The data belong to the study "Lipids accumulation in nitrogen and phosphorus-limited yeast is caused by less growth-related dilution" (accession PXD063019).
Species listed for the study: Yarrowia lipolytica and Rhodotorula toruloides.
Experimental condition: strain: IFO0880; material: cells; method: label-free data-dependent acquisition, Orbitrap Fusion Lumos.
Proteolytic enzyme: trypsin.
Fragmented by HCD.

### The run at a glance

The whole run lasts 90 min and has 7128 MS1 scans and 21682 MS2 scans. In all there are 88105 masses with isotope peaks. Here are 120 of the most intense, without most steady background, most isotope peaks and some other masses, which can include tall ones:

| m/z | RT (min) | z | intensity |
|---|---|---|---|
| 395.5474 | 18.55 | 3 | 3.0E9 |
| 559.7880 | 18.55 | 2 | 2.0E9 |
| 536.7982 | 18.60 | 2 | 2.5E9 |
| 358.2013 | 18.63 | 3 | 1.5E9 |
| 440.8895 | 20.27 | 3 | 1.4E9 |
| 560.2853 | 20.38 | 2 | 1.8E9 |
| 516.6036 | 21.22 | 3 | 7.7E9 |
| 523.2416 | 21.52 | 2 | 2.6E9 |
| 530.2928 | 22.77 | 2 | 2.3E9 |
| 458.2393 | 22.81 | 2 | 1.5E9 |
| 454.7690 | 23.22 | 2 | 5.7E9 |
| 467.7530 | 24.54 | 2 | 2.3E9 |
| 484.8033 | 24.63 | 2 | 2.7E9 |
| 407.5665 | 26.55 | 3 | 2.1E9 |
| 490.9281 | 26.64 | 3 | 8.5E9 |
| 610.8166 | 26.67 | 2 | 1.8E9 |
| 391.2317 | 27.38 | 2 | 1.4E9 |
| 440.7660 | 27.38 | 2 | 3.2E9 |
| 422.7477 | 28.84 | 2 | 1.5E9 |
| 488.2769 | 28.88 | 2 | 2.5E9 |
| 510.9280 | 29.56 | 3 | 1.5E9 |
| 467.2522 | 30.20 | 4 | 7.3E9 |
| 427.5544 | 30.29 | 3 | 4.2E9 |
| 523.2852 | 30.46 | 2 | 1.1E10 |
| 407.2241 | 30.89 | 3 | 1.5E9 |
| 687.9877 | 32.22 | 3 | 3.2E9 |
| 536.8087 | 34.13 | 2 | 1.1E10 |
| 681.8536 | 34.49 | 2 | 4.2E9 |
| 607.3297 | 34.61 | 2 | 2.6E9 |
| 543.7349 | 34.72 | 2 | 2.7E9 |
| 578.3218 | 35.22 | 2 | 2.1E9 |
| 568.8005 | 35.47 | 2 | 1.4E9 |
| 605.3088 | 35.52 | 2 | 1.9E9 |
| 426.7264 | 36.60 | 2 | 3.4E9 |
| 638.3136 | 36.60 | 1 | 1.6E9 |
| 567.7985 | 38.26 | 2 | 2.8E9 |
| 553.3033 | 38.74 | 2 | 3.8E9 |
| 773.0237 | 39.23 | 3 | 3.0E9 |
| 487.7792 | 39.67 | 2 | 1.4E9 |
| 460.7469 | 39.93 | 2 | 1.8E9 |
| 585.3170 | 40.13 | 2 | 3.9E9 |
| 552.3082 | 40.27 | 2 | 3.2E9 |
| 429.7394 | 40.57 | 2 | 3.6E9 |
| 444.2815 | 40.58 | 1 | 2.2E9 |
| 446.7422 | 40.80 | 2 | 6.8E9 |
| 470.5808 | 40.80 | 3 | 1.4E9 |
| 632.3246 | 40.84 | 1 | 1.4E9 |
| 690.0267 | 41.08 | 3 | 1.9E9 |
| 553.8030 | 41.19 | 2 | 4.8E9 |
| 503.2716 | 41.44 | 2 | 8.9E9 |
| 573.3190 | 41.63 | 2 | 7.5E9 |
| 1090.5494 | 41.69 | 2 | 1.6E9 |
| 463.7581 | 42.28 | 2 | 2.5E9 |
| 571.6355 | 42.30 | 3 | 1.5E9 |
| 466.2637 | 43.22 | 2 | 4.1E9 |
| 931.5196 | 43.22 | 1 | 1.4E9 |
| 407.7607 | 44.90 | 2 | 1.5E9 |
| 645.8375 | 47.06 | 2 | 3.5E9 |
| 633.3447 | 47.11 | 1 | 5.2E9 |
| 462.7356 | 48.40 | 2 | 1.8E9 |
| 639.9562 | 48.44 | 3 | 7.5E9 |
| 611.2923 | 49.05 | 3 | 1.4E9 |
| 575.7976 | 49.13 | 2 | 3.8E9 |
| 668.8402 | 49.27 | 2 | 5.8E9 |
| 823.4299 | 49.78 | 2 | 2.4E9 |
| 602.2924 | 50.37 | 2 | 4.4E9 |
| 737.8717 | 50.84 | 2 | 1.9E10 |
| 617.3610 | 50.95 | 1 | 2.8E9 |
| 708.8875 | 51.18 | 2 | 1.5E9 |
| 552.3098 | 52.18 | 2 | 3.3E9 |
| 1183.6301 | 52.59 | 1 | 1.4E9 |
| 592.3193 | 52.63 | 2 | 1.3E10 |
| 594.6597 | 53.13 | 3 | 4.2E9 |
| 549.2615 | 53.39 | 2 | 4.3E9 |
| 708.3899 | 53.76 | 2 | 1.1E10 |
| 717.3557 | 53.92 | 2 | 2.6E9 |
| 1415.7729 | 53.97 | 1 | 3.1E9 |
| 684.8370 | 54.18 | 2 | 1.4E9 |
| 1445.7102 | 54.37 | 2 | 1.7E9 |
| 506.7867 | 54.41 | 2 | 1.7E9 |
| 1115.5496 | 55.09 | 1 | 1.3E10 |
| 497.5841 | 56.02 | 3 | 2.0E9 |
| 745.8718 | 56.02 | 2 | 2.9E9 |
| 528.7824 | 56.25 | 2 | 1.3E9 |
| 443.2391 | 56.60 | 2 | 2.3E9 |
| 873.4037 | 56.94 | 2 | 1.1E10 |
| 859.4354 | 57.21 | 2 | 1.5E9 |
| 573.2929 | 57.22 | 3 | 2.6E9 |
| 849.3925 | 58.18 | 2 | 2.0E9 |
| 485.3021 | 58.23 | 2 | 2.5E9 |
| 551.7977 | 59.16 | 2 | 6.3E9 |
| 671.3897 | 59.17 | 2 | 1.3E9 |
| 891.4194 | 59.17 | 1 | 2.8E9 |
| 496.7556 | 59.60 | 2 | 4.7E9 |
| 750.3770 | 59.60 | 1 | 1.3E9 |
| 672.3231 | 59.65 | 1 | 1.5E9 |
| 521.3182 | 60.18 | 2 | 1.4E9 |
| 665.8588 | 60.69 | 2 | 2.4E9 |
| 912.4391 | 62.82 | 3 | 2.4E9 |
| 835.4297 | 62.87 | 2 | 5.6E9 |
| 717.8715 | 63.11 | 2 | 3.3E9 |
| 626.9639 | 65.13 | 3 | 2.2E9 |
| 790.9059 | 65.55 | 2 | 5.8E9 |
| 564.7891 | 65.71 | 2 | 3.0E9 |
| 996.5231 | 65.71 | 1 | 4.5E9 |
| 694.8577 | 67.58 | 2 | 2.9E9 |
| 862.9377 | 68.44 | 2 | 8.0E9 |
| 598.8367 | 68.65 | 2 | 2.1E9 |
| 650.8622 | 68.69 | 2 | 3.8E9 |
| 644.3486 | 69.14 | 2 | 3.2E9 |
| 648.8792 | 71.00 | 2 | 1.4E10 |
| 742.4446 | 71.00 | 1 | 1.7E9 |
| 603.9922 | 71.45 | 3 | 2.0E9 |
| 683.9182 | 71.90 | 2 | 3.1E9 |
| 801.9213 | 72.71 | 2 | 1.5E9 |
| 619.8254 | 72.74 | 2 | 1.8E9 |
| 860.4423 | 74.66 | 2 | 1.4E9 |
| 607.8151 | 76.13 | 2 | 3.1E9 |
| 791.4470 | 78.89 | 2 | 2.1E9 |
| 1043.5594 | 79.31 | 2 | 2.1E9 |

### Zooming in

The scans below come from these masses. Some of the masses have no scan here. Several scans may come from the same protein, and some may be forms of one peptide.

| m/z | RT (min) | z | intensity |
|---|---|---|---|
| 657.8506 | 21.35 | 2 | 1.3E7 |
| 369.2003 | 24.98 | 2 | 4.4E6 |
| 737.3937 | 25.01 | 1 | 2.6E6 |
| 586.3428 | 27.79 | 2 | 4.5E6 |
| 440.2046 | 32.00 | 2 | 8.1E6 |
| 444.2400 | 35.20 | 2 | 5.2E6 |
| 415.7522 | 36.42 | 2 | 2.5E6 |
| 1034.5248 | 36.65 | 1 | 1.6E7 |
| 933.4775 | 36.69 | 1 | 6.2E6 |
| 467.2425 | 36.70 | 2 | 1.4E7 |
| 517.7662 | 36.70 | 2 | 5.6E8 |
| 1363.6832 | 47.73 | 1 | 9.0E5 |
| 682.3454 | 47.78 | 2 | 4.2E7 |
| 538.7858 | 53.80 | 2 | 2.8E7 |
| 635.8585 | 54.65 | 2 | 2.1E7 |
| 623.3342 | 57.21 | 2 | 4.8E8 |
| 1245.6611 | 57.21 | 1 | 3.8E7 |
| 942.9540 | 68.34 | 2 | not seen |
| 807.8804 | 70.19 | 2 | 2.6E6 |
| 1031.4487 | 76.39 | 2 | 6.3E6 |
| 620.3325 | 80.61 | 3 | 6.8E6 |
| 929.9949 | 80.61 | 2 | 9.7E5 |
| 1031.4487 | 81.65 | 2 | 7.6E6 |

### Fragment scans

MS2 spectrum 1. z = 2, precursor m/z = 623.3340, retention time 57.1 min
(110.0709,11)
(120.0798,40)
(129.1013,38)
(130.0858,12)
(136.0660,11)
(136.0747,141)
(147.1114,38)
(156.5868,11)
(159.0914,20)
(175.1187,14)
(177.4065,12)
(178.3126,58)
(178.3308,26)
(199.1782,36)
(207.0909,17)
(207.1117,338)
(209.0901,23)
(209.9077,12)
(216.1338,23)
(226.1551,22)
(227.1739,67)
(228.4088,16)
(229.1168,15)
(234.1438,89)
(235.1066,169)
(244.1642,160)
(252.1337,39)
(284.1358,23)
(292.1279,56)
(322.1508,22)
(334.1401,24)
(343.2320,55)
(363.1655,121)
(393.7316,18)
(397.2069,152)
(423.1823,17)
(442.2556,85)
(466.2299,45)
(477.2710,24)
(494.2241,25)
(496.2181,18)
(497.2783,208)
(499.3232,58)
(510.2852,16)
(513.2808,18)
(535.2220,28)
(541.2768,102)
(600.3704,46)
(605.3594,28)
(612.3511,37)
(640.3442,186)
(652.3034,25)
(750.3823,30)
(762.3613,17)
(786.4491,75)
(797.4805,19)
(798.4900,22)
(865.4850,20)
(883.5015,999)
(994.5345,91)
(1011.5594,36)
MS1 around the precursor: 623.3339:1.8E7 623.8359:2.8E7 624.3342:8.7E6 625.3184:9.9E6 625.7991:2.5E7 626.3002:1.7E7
Peak annotations:
mz,ion
147.1114,y1
244.1642,y2
343.2320,y3
499.3232,y5
600.3704,y6
786.4491,y7
393.7316,y7^2
883.5015,y8
442.2556,y8^2
1011.5594,y9
235.1066,b2
363.1655,b3
129.1013,y1-H2O
130.0858,y1-NH3
226.1551,y2-H2O
865.4850,y8-H2O
994.5345,y9-NH3
497.2783,y9-H2O^2
207.1117,a2
292.1279,int YQ
541.2768,int PWTGV
640.3442,int PWTGVV
136.0747,imm Y
159.0914,imm W
Sequences that fit:
1. AYQPWTGVVPK (99%)

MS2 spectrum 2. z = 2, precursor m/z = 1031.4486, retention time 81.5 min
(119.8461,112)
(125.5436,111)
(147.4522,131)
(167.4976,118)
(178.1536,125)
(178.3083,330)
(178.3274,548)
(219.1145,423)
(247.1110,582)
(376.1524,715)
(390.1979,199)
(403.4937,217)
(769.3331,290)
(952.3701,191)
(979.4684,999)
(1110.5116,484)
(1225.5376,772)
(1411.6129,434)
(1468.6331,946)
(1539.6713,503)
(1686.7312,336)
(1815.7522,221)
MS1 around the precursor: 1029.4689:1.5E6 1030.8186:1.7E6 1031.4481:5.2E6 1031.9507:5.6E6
Peak annotations:
mz,ion
390.1979,y4
769.3331,y7
979.4684,y9
1110.5116,y10
1225.5376,y11
1411.6129,y12
1468.6331,y13
1539.6713,y14
1686.7312,y15
247.1110,b2
376.1524,b3
219.1145,a2
Sequences that fit:
1. M(+15.99)VEFAGWDMPLSYEGADK (99%)

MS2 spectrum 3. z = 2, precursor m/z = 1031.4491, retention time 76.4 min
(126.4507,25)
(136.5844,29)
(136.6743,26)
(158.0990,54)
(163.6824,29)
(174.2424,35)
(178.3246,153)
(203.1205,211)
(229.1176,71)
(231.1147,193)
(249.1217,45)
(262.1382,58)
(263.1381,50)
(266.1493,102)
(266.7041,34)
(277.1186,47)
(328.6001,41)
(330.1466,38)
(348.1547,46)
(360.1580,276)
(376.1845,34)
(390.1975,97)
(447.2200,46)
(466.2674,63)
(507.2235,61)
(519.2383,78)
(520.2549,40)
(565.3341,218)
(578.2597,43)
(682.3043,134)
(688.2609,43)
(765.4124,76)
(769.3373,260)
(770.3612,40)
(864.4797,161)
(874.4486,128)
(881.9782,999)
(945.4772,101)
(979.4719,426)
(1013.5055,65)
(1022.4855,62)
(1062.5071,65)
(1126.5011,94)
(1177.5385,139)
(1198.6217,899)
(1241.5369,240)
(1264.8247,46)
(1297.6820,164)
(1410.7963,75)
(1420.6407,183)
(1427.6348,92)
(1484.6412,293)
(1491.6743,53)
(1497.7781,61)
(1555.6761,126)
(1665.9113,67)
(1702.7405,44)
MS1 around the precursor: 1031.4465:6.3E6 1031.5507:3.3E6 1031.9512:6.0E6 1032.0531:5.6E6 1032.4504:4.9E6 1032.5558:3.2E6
The same precursor as scan 2, but 5 min earlier. A modification may sit on another residue here, which would move the fragments between the two sites. The peaks in common include scan 2's y4, y7 and y9.
Peak annotations:
mz,ion
262.1382,y2
390.1975,y4
519.2383,y5
682.3043,y6
769.3373,y7
979.4719,y9
1126.5011,y10
1241.5369,y11
1427.6348,y12
1484.6412,y13
1555.6761,y14
1702.7405,y15
231.1147,b2
360.1580,b3
507.2235,b4
578.2597,b5
1062.5071,y10-CH4SO
1177.5385,y11-CH4SO
1420.6407,y13-CH4SO
1491.6743,y14-CH4SO
203.1205,a2
330.1466,int EFA-H2O
348.1547,int EFA
376.1845,int VEF
447.2200,int VEFA
Sequences that fit:
1. MVEFAGWDM(+15.99)PLSYEGADK (99%)
Probably co-isolated: DLAPPASLVPGVAPSPAPSYR, 2+, precursor 1031.55. Ions: b2 229.1176, b8 765.4124, b9 864.4797, y9 945.4772, y12 1198.6217, y13 1297.6820

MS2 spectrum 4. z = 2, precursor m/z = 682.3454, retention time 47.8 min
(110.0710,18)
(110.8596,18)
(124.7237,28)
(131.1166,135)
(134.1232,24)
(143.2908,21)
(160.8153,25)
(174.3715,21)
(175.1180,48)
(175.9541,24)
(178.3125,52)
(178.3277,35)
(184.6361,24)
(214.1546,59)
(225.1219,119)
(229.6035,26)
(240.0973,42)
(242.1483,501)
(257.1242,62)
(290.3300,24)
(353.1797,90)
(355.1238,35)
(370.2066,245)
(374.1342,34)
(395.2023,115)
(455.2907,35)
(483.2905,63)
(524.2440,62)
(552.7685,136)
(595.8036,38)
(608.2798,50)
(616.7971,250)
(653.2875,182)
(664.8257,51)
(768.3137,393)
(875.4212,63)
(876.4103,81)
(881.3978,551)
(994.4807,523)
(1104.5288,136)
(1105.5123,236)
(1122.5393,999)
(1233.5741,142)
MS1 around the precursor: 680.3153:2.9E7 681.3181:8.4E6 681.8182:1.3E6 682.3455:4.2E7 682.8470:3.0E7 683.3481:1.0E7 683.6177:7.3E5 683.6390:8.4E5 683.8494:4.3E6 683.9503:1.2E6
Peak annotations:
mz,ion
175.1180,y1
395.2023,y3
524.2440,y4
653.2875,y5
768.3137,y6
881.3978,y7
994.4807,y8
1122.5393,y9
242.1483,b2
370.2066,b3
483.2905,b4
1104.5288,y9-H2O
1105.5123,y9-NH3
552.7685,y9-H2O^2
1233.5741,y10-NH3
616.7971,y10-H2O^2
225.1219,b2-NH3
353.1797,b3-NH3
214.1546,a2
257.1242,int QQ
Sequences that fit:
1. IQQLLDEEGYR (99%)

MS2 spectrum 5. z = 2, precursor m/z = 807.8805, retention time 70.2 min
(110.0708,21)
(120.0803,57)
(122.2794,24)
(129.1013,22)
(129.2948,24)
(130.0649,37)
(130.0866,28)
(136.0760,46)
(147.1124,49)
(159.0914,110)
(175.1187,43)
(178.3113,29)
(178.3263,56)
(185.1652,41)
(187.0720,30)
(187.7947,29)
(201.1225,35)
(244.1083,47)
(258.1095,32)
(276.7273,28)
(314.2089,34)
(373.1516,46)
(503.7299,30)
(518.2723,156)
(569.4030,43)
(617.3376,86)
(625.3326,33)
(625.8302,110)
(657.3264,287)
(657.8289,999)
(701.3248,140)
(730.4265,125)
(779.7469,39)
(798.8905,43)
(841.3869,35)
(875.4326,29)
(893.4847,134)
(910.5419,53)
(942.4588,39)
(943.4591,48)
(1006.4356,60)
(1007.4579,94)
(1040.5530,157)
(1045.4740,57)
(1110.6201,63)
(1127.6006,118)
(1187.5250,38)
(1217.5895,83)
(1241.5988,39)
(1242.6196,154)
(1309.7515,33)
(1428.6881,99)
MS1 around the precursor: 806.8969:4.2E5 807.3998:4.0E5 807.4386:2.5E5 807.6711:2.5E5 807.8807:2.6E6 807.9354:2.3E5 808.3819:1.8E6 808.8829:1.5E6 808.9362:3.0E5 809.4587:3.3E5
Peak annotations:
mz,ion
175.1187,y1
518.2723,y5
617.3376,y6
730.4265,y7
893.4847,y8
1040.5530,y9
1127.6006,y10
1242.6196,y11
1428.6881,y13
244.1083,b2
373.1516,b3
798.8905,precursor-H2O^2
314.2089,int LVT
120.0803,imm F
136.0760,imm Y
159.0914,imm W
Sequences that fit:
1. WGEDSFYLVTNAGR (99%)

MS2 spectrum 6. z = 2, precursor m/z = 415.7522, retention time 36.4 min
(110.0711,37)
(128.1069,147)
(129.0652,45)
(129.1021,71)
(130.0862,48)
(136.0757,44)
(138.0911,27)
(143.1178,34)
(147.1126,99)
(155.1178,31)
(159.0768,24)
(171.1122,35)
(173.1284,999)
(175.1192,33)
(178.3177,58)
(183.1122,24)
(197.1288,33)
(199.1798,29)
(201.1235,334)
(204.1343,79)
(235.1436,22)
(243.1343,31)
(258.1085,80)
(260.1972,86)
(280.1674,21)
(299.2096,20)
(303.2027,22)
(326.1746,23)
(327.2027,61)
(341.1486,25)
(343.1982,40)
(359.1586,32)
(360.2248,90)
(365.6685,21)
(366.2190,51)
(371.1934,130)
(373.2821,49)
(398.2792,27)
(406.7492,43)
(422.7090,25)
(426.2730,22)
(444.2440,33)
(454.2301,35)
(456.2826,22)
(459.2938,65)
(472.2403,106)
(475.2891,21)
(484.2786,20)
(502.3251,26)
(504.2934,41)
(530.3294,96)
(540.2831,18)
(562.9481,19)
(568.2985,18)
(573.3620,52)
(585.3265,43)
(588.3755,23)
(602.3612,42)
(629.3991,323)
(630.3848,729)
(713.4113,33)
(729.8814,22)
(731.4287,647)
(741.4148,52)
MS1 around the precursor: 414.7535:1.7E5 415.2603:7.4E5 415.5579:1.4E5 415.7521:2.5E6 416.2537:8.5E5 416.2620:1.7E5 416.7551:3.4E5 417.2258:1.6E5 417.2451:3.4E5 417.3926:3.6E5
Peak annotations:
mz,ion
147.1126,y1
260.1972,y2
373.2821,y3
502.3251,y4
573.3620,y5
630.3848,y6
731.4287,y7
366.2190,y7^2
201.1235,b2
129.1021,y1-H2O
130.0862,y1-NH3
713.4113,y7-H2O
183.1122,b2-H2O
173.1284,a2
406.7492,precursor-H2O^2
129.0652,int GA
159.0768,int TG
243.1343,int EL
258.1085,int GAE
359.1586,int TGAE
371.1934,int GAEL
Sequences that fit:
1. VTGAELIK (98%)

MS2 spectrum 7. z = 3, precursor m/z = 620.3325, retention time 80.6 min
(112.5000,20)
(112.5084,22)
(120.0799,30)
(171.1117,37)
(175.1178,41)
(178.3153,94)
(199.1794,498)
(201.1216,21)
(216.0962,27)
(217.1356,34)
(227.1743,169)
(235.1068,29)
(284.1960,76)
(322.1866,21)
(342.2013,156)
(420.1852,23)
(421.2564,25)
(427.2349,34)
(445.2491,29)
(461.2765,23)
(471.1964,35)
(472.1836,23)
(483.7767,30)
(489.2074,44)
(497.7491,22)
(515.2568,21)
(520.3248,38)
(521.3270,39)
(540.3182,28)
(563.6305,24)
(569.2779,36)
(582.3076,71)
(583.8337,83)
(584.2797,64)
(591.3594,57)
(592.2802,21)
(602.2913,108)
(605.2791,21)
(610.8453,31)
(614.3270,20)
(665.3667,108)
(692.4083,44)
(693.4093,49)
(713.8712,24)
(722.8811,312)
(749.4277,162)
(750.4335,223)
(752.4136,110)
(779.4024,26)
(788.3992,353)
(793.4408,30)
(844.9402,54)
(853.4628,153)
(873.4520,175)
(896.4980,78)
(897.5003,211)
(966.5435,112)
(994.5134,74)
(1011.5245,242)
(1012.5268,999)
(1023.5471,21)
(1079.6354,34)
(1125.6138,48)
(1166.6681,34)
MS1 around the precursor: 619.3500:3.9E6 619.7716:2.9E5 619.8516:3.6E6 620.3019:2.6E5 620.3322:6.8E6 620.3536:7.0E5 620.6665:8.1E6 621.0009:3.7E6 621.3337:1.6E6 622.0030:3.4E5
Peak annotations:
mz,ion
175.1178,y1
445.2491,y4
582.3076,y5
752.4136,y7
853.4628,y8
427.2349,y8^2
966.5435,y9
483.7767,y9^2
1079.6354,y10
540.3182,y10^2
1166.6681,y11
583.8337,y11^2
665.3667,y12^2
722.8811,y13^2
788.3992,y14^2
844.9402,y15^2
563.6305,y15^3
873.4520,y16^2
171.1117,b2
284.1960,b3
713.8712,y13-H2O^2
614.3270,precursor-H2O^3
Sequences that fit:
1. LGIMDYSLLTGIHNGVR (99%)
Probably co-isolated: LIDFGTAVVFR, 2+, precursor 619.35. Ions: b2 227.1743, y2 322.1866, b3 342.2013, y3 421.2564, y4 520.3248, y5 591.3594, y6 692.4083, y7 749.4277, y8 896.4980, y9 1011.5245

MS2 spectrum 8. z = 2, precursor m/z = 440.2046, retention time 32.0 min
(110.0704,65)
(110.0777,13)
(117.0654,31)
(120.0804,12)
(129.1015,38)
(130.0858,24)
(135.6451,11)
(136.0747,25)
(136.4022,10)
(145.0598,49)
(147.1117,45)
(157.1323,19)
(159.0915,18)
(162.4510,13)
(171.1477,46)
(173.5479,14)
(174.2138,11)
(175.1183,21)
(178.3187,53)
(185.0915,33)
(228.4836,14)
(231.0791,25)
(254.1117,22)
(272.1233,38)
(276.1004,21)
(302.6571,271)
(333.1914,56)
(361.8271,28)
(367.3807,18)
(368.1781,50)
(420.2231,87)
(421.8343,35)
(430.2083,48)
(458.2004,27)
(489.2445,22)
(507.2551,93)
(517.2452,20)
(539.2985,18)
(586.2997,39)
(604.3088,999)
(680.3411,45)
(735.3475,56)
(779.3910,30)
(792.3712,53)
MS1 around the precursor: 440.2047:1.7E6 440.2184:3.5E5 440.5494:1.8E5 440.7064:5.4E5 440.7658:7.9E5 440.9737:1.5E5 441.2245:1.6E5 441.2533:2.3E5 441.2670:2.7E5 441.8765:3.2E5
Peak annotations:
mz,ion
147.1117,y1
333.1914,y2
420.2231,y3
507.2551,y4
604.3088,y5
302.6571,y5^2
735.3475,y6
368.1781,y6^2
792.3712,y7
145.0598,b2
276.1004,b3
129.1015,y1-H2O
130.0858,y1-NH3
489.2445,y4-H2O
586.2997,y5-H2O
117.0654,a2
185.0915,int PS
254.1117,int PSS-H2O
272.1233,int PSS
458.2004,int PSSW
159.0915,imm W
Sequences that fit:
1. SGMPSSWK (99%)

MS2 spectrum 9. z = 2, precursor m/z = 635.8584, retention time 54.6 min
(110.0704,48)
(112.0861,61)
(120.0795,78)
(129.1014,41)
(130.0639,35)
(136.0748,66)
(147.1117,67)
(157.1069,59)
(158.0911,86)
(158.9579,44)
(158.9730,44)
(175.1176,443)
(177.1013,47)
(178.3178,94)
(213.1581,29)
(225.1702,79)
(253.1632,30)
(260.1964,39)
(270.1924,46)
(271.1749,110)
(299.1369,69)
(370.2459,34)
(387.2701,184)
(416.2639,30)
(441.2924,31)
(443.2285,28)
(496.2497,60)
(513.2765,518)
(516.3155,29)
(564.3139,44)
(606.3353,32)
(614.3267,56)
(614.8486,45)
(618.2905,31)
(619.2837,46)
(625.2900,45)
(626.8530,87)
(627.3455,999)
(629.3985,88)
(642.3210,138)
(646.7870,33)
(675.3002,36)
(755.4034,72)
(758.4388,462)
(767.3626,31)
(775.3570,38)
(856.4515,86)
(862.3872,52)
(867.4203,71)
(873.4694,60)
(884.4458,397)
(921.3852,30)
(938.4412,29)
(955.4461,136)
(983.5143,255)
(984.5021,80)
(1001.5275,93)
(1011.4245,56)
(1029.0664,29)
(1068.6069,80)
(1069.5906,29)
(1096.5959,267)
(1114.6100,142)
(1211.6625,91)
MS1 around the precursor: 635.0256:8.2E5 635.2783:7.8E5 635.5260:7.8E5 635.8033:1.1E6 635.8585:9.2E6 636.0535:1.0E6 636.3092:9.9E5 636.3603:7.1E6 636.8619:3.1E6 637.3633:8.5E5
Peak annotations:
mz,ion
175.1176,y1
387.2701,y3
516.3155,y4
629.3985,y5
758.4388,y6
873.4694,y7
1001.5275,y8
1114.6100,y9
270.1924,b2
513.2765,b4
642.3210,b5
755.4034,b6
884.4458,b7
983.5143,b8
1096.5959,b9
157.1069,y1-H2O
158.0911,y1-NH3
271.1749,y2-NH3
370.2459,y3-NH3
856.4515,y7-NH3
984.5021,y8-NH3
253.1632,b2-NH3
496.2497,b4-NH3
625.2900,b5-NH3
867.4203,b7-NH3
614.3267,a5
1068.6069,a9
626.8530,precursor-H2O^2
627.3455,precursor-NH3^2
213.1581,int VL
112.0861,imm R-NH3
Sequences that fit:
1. RLQDELEVLR (99%)

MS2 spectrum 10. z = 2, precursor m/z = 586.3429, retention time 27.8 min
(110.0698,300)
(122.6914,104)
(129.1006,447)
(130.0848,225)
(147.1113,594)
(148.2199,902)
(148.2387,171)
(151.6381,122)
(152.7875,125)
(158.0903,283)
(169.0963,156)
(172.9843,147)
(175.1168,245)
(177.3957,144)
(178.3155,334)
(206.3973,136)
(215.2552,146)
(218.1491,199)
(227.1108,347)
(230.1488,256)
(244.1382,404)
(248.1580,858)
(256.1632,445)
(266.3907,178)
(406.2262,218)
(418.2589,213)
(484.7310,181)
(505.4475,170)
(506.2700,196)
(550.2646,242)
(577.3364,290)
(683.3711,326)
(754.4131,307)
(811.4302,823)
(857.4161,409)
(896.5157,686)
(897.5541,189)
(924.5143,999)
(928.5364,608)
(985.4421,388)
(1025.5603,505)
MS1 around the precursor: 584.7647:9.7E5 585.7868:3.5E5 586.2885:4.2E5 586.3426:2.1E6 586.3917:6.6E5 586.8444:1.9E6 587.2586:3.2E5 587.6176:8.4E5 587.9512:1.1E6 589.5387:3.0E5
Peak annotations:
mz,ion
147.1113,y1
248.1580,y2
418.2589,y4
928.5364,y10
244.1382,b2
683.3711,b7
754.4131,b8
811.4302,b9
406.2262,b9^2
924.5143,b10
1025.5603,b11
129.1006,y1-H2O
130.0848,y1-NH3
230.1488,y2-H2O
227.1108,b2-NH3
896.5157,a10
577.3364,precursor-H2O^2
169.0963,int PA
Sequences that fit:
1. SRPATAVAGLTK (99%)

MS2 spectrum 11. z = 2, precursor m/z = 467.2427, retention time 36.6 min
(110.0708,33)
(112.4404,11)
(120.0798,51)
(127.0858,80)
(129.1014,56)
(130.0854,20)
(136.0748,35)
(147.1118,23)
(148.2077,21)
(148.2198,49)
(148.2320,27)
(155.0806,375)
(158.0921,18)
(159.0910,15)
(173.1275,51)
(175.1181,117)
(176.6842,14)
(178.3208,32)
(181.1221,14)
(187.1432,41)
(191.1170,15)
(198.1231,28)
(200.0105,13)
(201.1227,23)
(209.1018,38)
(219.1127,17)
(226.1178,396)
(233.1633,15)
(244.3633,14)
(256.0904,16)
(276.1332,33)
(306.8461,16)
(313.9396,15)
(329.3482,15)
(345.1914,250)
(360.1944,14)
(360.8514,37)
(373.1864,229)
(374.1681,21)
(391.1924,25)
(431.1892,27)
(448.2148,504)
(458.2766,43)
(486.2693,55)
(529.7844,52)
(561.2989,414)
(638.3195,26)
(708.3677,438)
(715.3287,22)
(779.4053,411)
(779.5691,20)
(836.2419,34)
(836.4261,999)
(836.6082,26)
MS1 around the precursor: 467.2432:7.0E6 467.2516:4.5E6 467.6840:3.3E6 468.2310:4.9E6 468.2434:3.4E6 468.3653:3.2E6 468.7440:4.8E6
Peak annotations:
mz,ion
175.1181,y1
391.1924,y3
448.2148,y4
561.2989,y5
708.3677,y6
779.4053,y7
836.4261,y8
155.0806,b2
226.1178,b3
373.1864,b4
486.2693,b5
158.0921,y1-NH3
374.1681,y3-NH3
431.1892,y4-NH3
127.0858,a2
198.1231,a3
345.1914,a4
458.2766,a5
191.1170,int AF-CO
219.1127,int AF
276.1332,int GAF
120.0798,imm F
Sequences that fit:
1. PGAFIGSER (99%)

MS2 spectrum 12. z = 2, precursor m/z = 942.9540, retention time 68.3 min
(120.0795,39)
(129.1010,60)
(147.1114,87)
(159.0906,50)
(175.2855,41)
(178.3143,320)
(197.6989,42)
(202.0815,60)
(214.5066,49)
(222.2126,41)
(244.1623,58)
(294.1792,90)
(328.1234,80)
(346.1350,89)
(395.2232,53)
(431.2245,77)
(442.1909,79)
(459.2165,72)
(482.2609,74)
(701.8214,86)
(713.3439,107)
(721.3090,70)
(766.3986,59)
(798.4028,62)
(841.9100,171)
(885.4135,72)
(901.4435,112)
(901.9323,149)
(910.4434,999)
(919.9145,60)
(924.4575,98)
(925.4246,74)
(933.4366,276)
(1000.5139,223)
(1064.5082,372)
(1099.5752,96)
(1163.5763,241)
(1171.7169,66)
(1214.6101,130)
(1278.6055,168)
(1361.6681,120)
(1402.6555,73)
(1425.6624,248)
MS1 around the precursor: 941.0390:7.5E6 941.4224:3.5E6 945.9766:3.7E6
Peak annotations:
mz,ion
147.1114,y1
294.1792,y2
395.2232,y3
482.2609,y4
1064.5082,y9
1163.5763,y10
1278.6055,y11
1425.6624,y12
713.3439,y12^2
798.4028,y14^2
841.9100,y15^2
885.4135,y16^2
202.0815,b2
346.1350,b4
459.2165,b5
721.3090,b7
1402.6555,b13
701.8214,b13^2
129.1010,y1-H2O
1000.5139,y9-CH4SO
1099.5752,y10-CH4SO
1214.6101,y11-CH4SO
1361.6681,y12-CH4SO
766.3986,y14-CH4SO^2
328.1234,b4-H2O
442.1909,b5-NH3
431.2245,a5
910.4434,precursor-CH4SO^2
933.4366,precursor-H2O^2
120.0795,imm F
Sequences that fit:
1. NSSGLFDVGHM(+15.99)IQSTFK isolated at M+1 (85%)
2. NSSGLFDVGH(+15.99)MIQSTFK isolated at M+1 (10%)
The fragments leave the site open.

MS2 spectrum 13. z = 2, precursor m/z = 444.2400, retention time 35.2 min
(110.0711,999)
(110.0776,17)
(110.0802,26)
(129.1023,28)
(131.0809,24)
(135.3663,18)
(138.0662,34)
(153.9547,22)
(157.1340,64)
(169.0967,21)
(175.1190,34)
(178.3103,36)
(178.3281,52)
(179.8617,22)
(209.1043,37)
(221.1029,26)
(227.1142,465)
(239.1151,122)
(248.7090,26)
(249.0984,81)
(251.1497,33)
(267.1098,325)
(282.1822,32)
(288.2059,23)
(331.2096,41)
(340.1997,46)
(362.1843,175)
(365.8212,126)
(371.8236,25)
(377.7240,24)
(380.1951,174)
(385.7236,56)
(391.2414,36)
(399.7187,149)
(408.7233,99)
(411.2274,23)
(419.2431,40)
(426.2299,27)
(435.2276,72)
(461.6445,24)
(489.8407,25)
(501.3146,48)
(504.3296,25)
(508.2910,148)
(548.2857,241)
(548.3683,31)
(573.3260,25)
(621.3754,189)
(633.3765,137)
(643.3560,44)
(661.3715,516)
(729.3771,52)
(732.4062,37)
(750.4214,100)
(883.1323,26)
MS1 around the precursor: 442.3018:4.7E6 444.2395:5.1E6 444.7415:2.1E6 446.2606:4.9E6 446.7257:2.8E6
Peak annotations:
mz,ion
227.1142,y2
340.1997,y3
508.2910,y5
621.3754,y6
750.4214,y7
267.1098,b2
380.1951,b3
548.2857,b5
661.3715,b6
399.7187,b7^2
209.1043,y2-H2O
732.4062,y7-H2O
249.0984,b2-H2O
362.1843,b3-H2O
643.3560,b6-H2O
239.1151,a2
633.3765,a6
169.0967,int PA
251.1497,int LH
282.1822,int LPA
411.2274,int ELPA
419.2431,int PALH
110.0711,imm H
Sequences that fit:
1. HELPALHA (99%)

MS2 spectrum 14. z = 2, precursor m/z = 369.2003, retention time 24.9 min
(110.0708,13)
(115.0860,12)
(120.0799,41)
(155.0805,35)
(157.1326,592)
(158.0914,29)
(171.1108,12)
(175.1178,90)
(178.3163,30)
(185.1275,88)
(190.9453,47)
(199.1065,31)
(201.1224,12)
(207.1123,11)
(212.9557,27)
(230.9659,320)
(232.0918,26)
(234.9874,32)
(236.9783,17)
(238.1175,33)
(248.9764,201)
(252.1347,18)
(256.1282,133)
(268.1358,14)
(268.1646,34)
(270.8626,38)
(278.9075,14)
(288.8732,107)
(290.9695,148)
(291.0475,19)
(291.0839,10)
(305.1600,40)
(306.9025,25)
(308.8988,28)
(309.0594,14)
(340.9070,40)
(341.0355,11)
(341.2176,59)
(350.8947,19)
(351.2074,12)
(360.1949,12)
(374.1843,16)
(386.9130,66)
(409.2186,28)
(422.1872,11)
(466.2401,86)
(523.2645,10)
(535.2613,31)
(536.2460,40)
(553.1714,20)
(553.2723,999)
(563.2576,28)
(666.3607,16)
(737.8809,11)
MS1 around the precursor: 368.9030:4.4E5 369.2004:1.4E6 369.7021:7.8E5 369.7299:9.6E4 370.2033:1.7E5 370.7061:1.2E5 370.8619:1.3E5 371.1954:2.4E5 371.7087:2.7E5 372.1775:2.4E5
Peak annotations:
mz,ion
175.1178,y1
409.2186,y3
466.2401,y4
553.2723,y5
666.3607,y6
185.1275,b2
158.0914,y1-NH3
305.1600,y2-NH3
535.2613,y5-H2O
536.2460,y5-NH3
268.1358,y5-H2O^2
157.1326,a2
360.1949,precursor-H2O^2
201.1224,int IS
232.0918,int SGS
120.0799,imm F
Sequences that fit:
1. AISGSFR (98%)

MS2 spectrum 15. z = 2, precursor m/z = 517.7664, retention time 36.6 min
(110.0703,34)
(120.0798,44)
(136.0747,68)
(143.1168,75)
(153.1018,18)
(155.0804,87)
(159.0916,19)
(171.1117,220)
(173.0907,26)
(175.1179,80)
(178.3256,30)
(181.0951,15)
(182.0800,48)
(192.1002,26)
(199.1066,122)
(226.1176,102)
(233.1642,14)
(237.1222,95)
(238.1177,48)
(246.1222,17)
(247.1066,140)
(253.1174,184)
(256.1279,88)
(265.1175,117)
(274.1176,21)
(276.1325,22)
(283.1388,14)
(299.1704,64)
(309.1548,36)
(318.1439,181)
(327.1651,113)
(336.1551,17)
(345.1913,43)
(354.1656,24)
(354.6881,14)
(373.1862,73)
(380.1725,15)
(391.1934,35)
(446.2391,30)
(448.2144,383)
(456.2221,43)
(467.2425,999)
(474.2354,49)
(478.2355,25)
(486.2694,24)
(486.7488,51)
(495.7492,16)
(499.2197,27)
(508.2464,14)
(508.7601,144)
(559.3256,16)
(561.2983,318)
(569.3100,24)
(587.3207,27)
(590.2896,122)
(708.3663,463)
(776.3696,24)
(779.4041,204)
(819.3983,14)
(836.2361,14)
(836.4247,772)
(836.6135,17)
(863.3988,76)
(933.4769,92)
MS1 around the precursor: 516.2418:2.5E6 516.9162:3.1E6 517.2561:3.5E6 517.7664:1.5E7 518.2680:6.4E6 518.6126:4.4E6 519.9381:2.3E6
Compared with scan 11, this peptide measures about 101.05 Da heavier. The two peak together, so the shorter may have broken off the longer in the ion source. Recurring here: scan 11's y1, y3, y4, y5, y6, y7 and y8. Shifted by that mass: scan 11's b2 to 256.1279 (b3 here), b3 to 327.1651 (b4 here), b4 to 474.2354 (b5 here), b5 to 587.3207 (b6 here).
Peak annotations:
mz,ion
175.1179,y1
391.1934,y3
448.2144,y4
561.2983,y5
708.3663,y6
354.6881,y6^2
779.4041,y7
836.4247,y8
933.4769,y9
467.2425,y9^2
199.1066,b2
256.1279,b3
327.1651,b4
474.2354,b5
587.3207,b6
373.1862,y3-H2O
819.3983,y8-NH3
181.0951,b2-H2O
238.1177,b3-H2O
309.1548,b4-H2O
456.2221,b5-H2O
569.3100,b6-H2O
171.1117,a2
299.1704,a4
446.2391,a5
559.3256,a6
508.7601,precursor-H2O^2
155.0804,int PG
226.1176,int PGA
276.1325,int GAF
486.2694,int PGAFI
120.0798,imm F
Sequences that fit:
1. TPGAFIGSER (99%)

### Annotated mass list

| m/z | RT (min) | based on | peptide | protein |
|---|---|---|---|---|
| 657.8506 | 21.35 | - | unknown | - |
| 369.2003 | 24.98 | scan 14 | AISGSFR | SET domain-containing protein (A0A2T0AC28) |
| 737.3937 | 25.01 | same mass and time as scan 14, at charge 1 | AISGSFR | SET domain-containing protein (A0A2T0AC28) |
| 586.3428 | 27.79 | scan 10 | SRPATAVAGLTK | Proteophosphoglycan ppg4 (A0A0K3CFY7) |
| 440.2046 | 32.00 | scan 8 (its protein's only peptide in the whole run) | SGMPSSWK | Uncharacterized protein (A0A0K3CS74) (rests on one peptide) |
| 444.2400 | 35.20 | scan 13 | HELPALHA | BY PROTMAP: gi|472582650|gb|EMS20328.1| glycoside hydrolase family 18 protein [Rhodosporidium toruloides NP11] gi|647399029|emb|CDR43393.1| RHTO0S08e01332g1_1 [Rhodosporidium toruloides] (A0A0K3CAX9) |
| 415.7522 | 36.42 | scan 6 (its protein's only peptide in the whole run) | VTGAELIK | RHTO0S13e05050g1_1 (A0A061BAT5) (rests on one peptide) |
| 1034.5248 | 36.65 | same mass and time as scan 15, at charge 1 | TPGAFIGSER | Aminomethyltransferase (A0A0K3CBB6) |
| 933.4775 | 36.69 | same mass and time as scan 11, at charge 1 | PGAFIGSER | Aminomethyltransferase (A0A0K3CBB6) |
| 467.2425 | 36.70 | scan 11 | PGAFIGSER | Aminomethyltransferase (A0A0K3CBB6) |
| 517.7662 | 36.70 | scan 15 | TPGAFIGSER | Aminomethyltransferase (A0A0K3CBB6) |
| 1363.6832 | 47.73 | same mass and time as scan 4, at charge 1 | IQQLLDEEGYR | SET domain-containing protein (A0A2T0AC28) |
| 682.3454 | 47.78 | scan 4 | IQQLLDEEGYR | SET domain-containing protein (A0A2T0AC28) |
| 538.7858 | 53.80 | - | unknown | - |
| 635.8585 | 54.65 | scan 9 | RLQDELEVLR | Proteophosphoglycan ppg4 (A0A0K3CFY7) |
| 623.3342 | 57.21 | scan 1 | AYQPWTGVVPK | BY PROTMAP: gi|472582650|gb|EMS20328.1| glycoside hydrolase family 18 protein [Rhodosporidium toruloides NP11] gi|647399029|emb|CDR43393.1| RHTO0S08e01332g1_1 [Rhodosporidium toruloides] (A0A0K3CAX9) |
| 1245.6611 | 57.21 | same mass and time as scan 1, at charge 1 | AYQPWTGVVPK | BY PROTMAP: gi|472582650|gb|EMS20328.1| glycoside hydrolase family 18 protein [Rhodosporidium toruloides NP11] gi|647399029|emb|CDR43393.1| RHTO0S08e01332g1_1 [Rhodosporidium toruloides] (A0A0K3CAX9) |
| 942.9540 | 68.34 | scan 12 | NSSGLFDVGHM(+15.99)IQSTFK isolated at M+1 (site uncertain) | Aminomethyltransferase (A0A0K3CBB6) |
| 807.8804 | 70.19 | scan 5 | WGEDSFYLVTNAGR | Aminomethyltransferase (A0A0K3CBB6) |
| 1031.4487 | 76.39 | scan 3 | MVEFAGWDM(+15.99)PLSYEGADK | Aminomethyltransferase (A0A0K3CBB6) |
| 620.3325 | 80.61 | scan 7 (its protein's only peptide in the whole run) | LGIMDYSLLTGIHNGVR | 1-phosphatidylinositol-4-phosphate 5-kinase (A0A0K3CRE5) (rests on one peptide) |
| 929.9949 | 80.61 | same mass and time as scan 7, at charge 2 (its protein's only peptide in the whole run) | LGIMDYSLLTGIHNGVR | 1-phosphatidylinositol-4-phosphate 5-kinase (A0A0K3CRE5) (rests on one peptide) |
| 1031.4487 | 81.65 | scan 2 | M(+15.99)VEFAGWDMPLSYEGADK | Aminomethyltransferase (A0A0K3CBB6) |

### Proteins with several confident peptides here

- Scans 1 and 13: 2 peptides of BY PROTMAP: gi|472582650|gb|EMS20328.1| glycoside hydrolase family 18 protein [Rhodosporidium toruloides NP11] gi|647399029|emb|CDR43393.1| RHTO0S08e01332g1_1 [Rhodosporidium toruloides] (FGENESH: predicted gene_5.310, A0A0K3CAX9). These scans cover residues 283-293 and 413-420 of its 420 residues.
- Scans 2, 3, 5, 11, 12 and 15: 5 peptides of Aminomethyltransferase (FGENESH: predicted gene_3.132, A0A0K3CBB6). These scans cover residues 46-63, 79-95, 148-161 and 319-328 of its 431 residues.
- Scans 4 and 14: 2 peptides of SET domain-containing protein (AAT19DRAFT_13616, A0A2T0AC28). These scans cover residues 282-288 and 304-314 of its 348 residues.
- Scans 9 and 10: 2 peptides of Proteophosphoglycan ppg4 (FGENESH: predicted gene_6.270, A0A0K3CFY7). These scans cover residues 172-183 and 411-420 of its 1111 residues.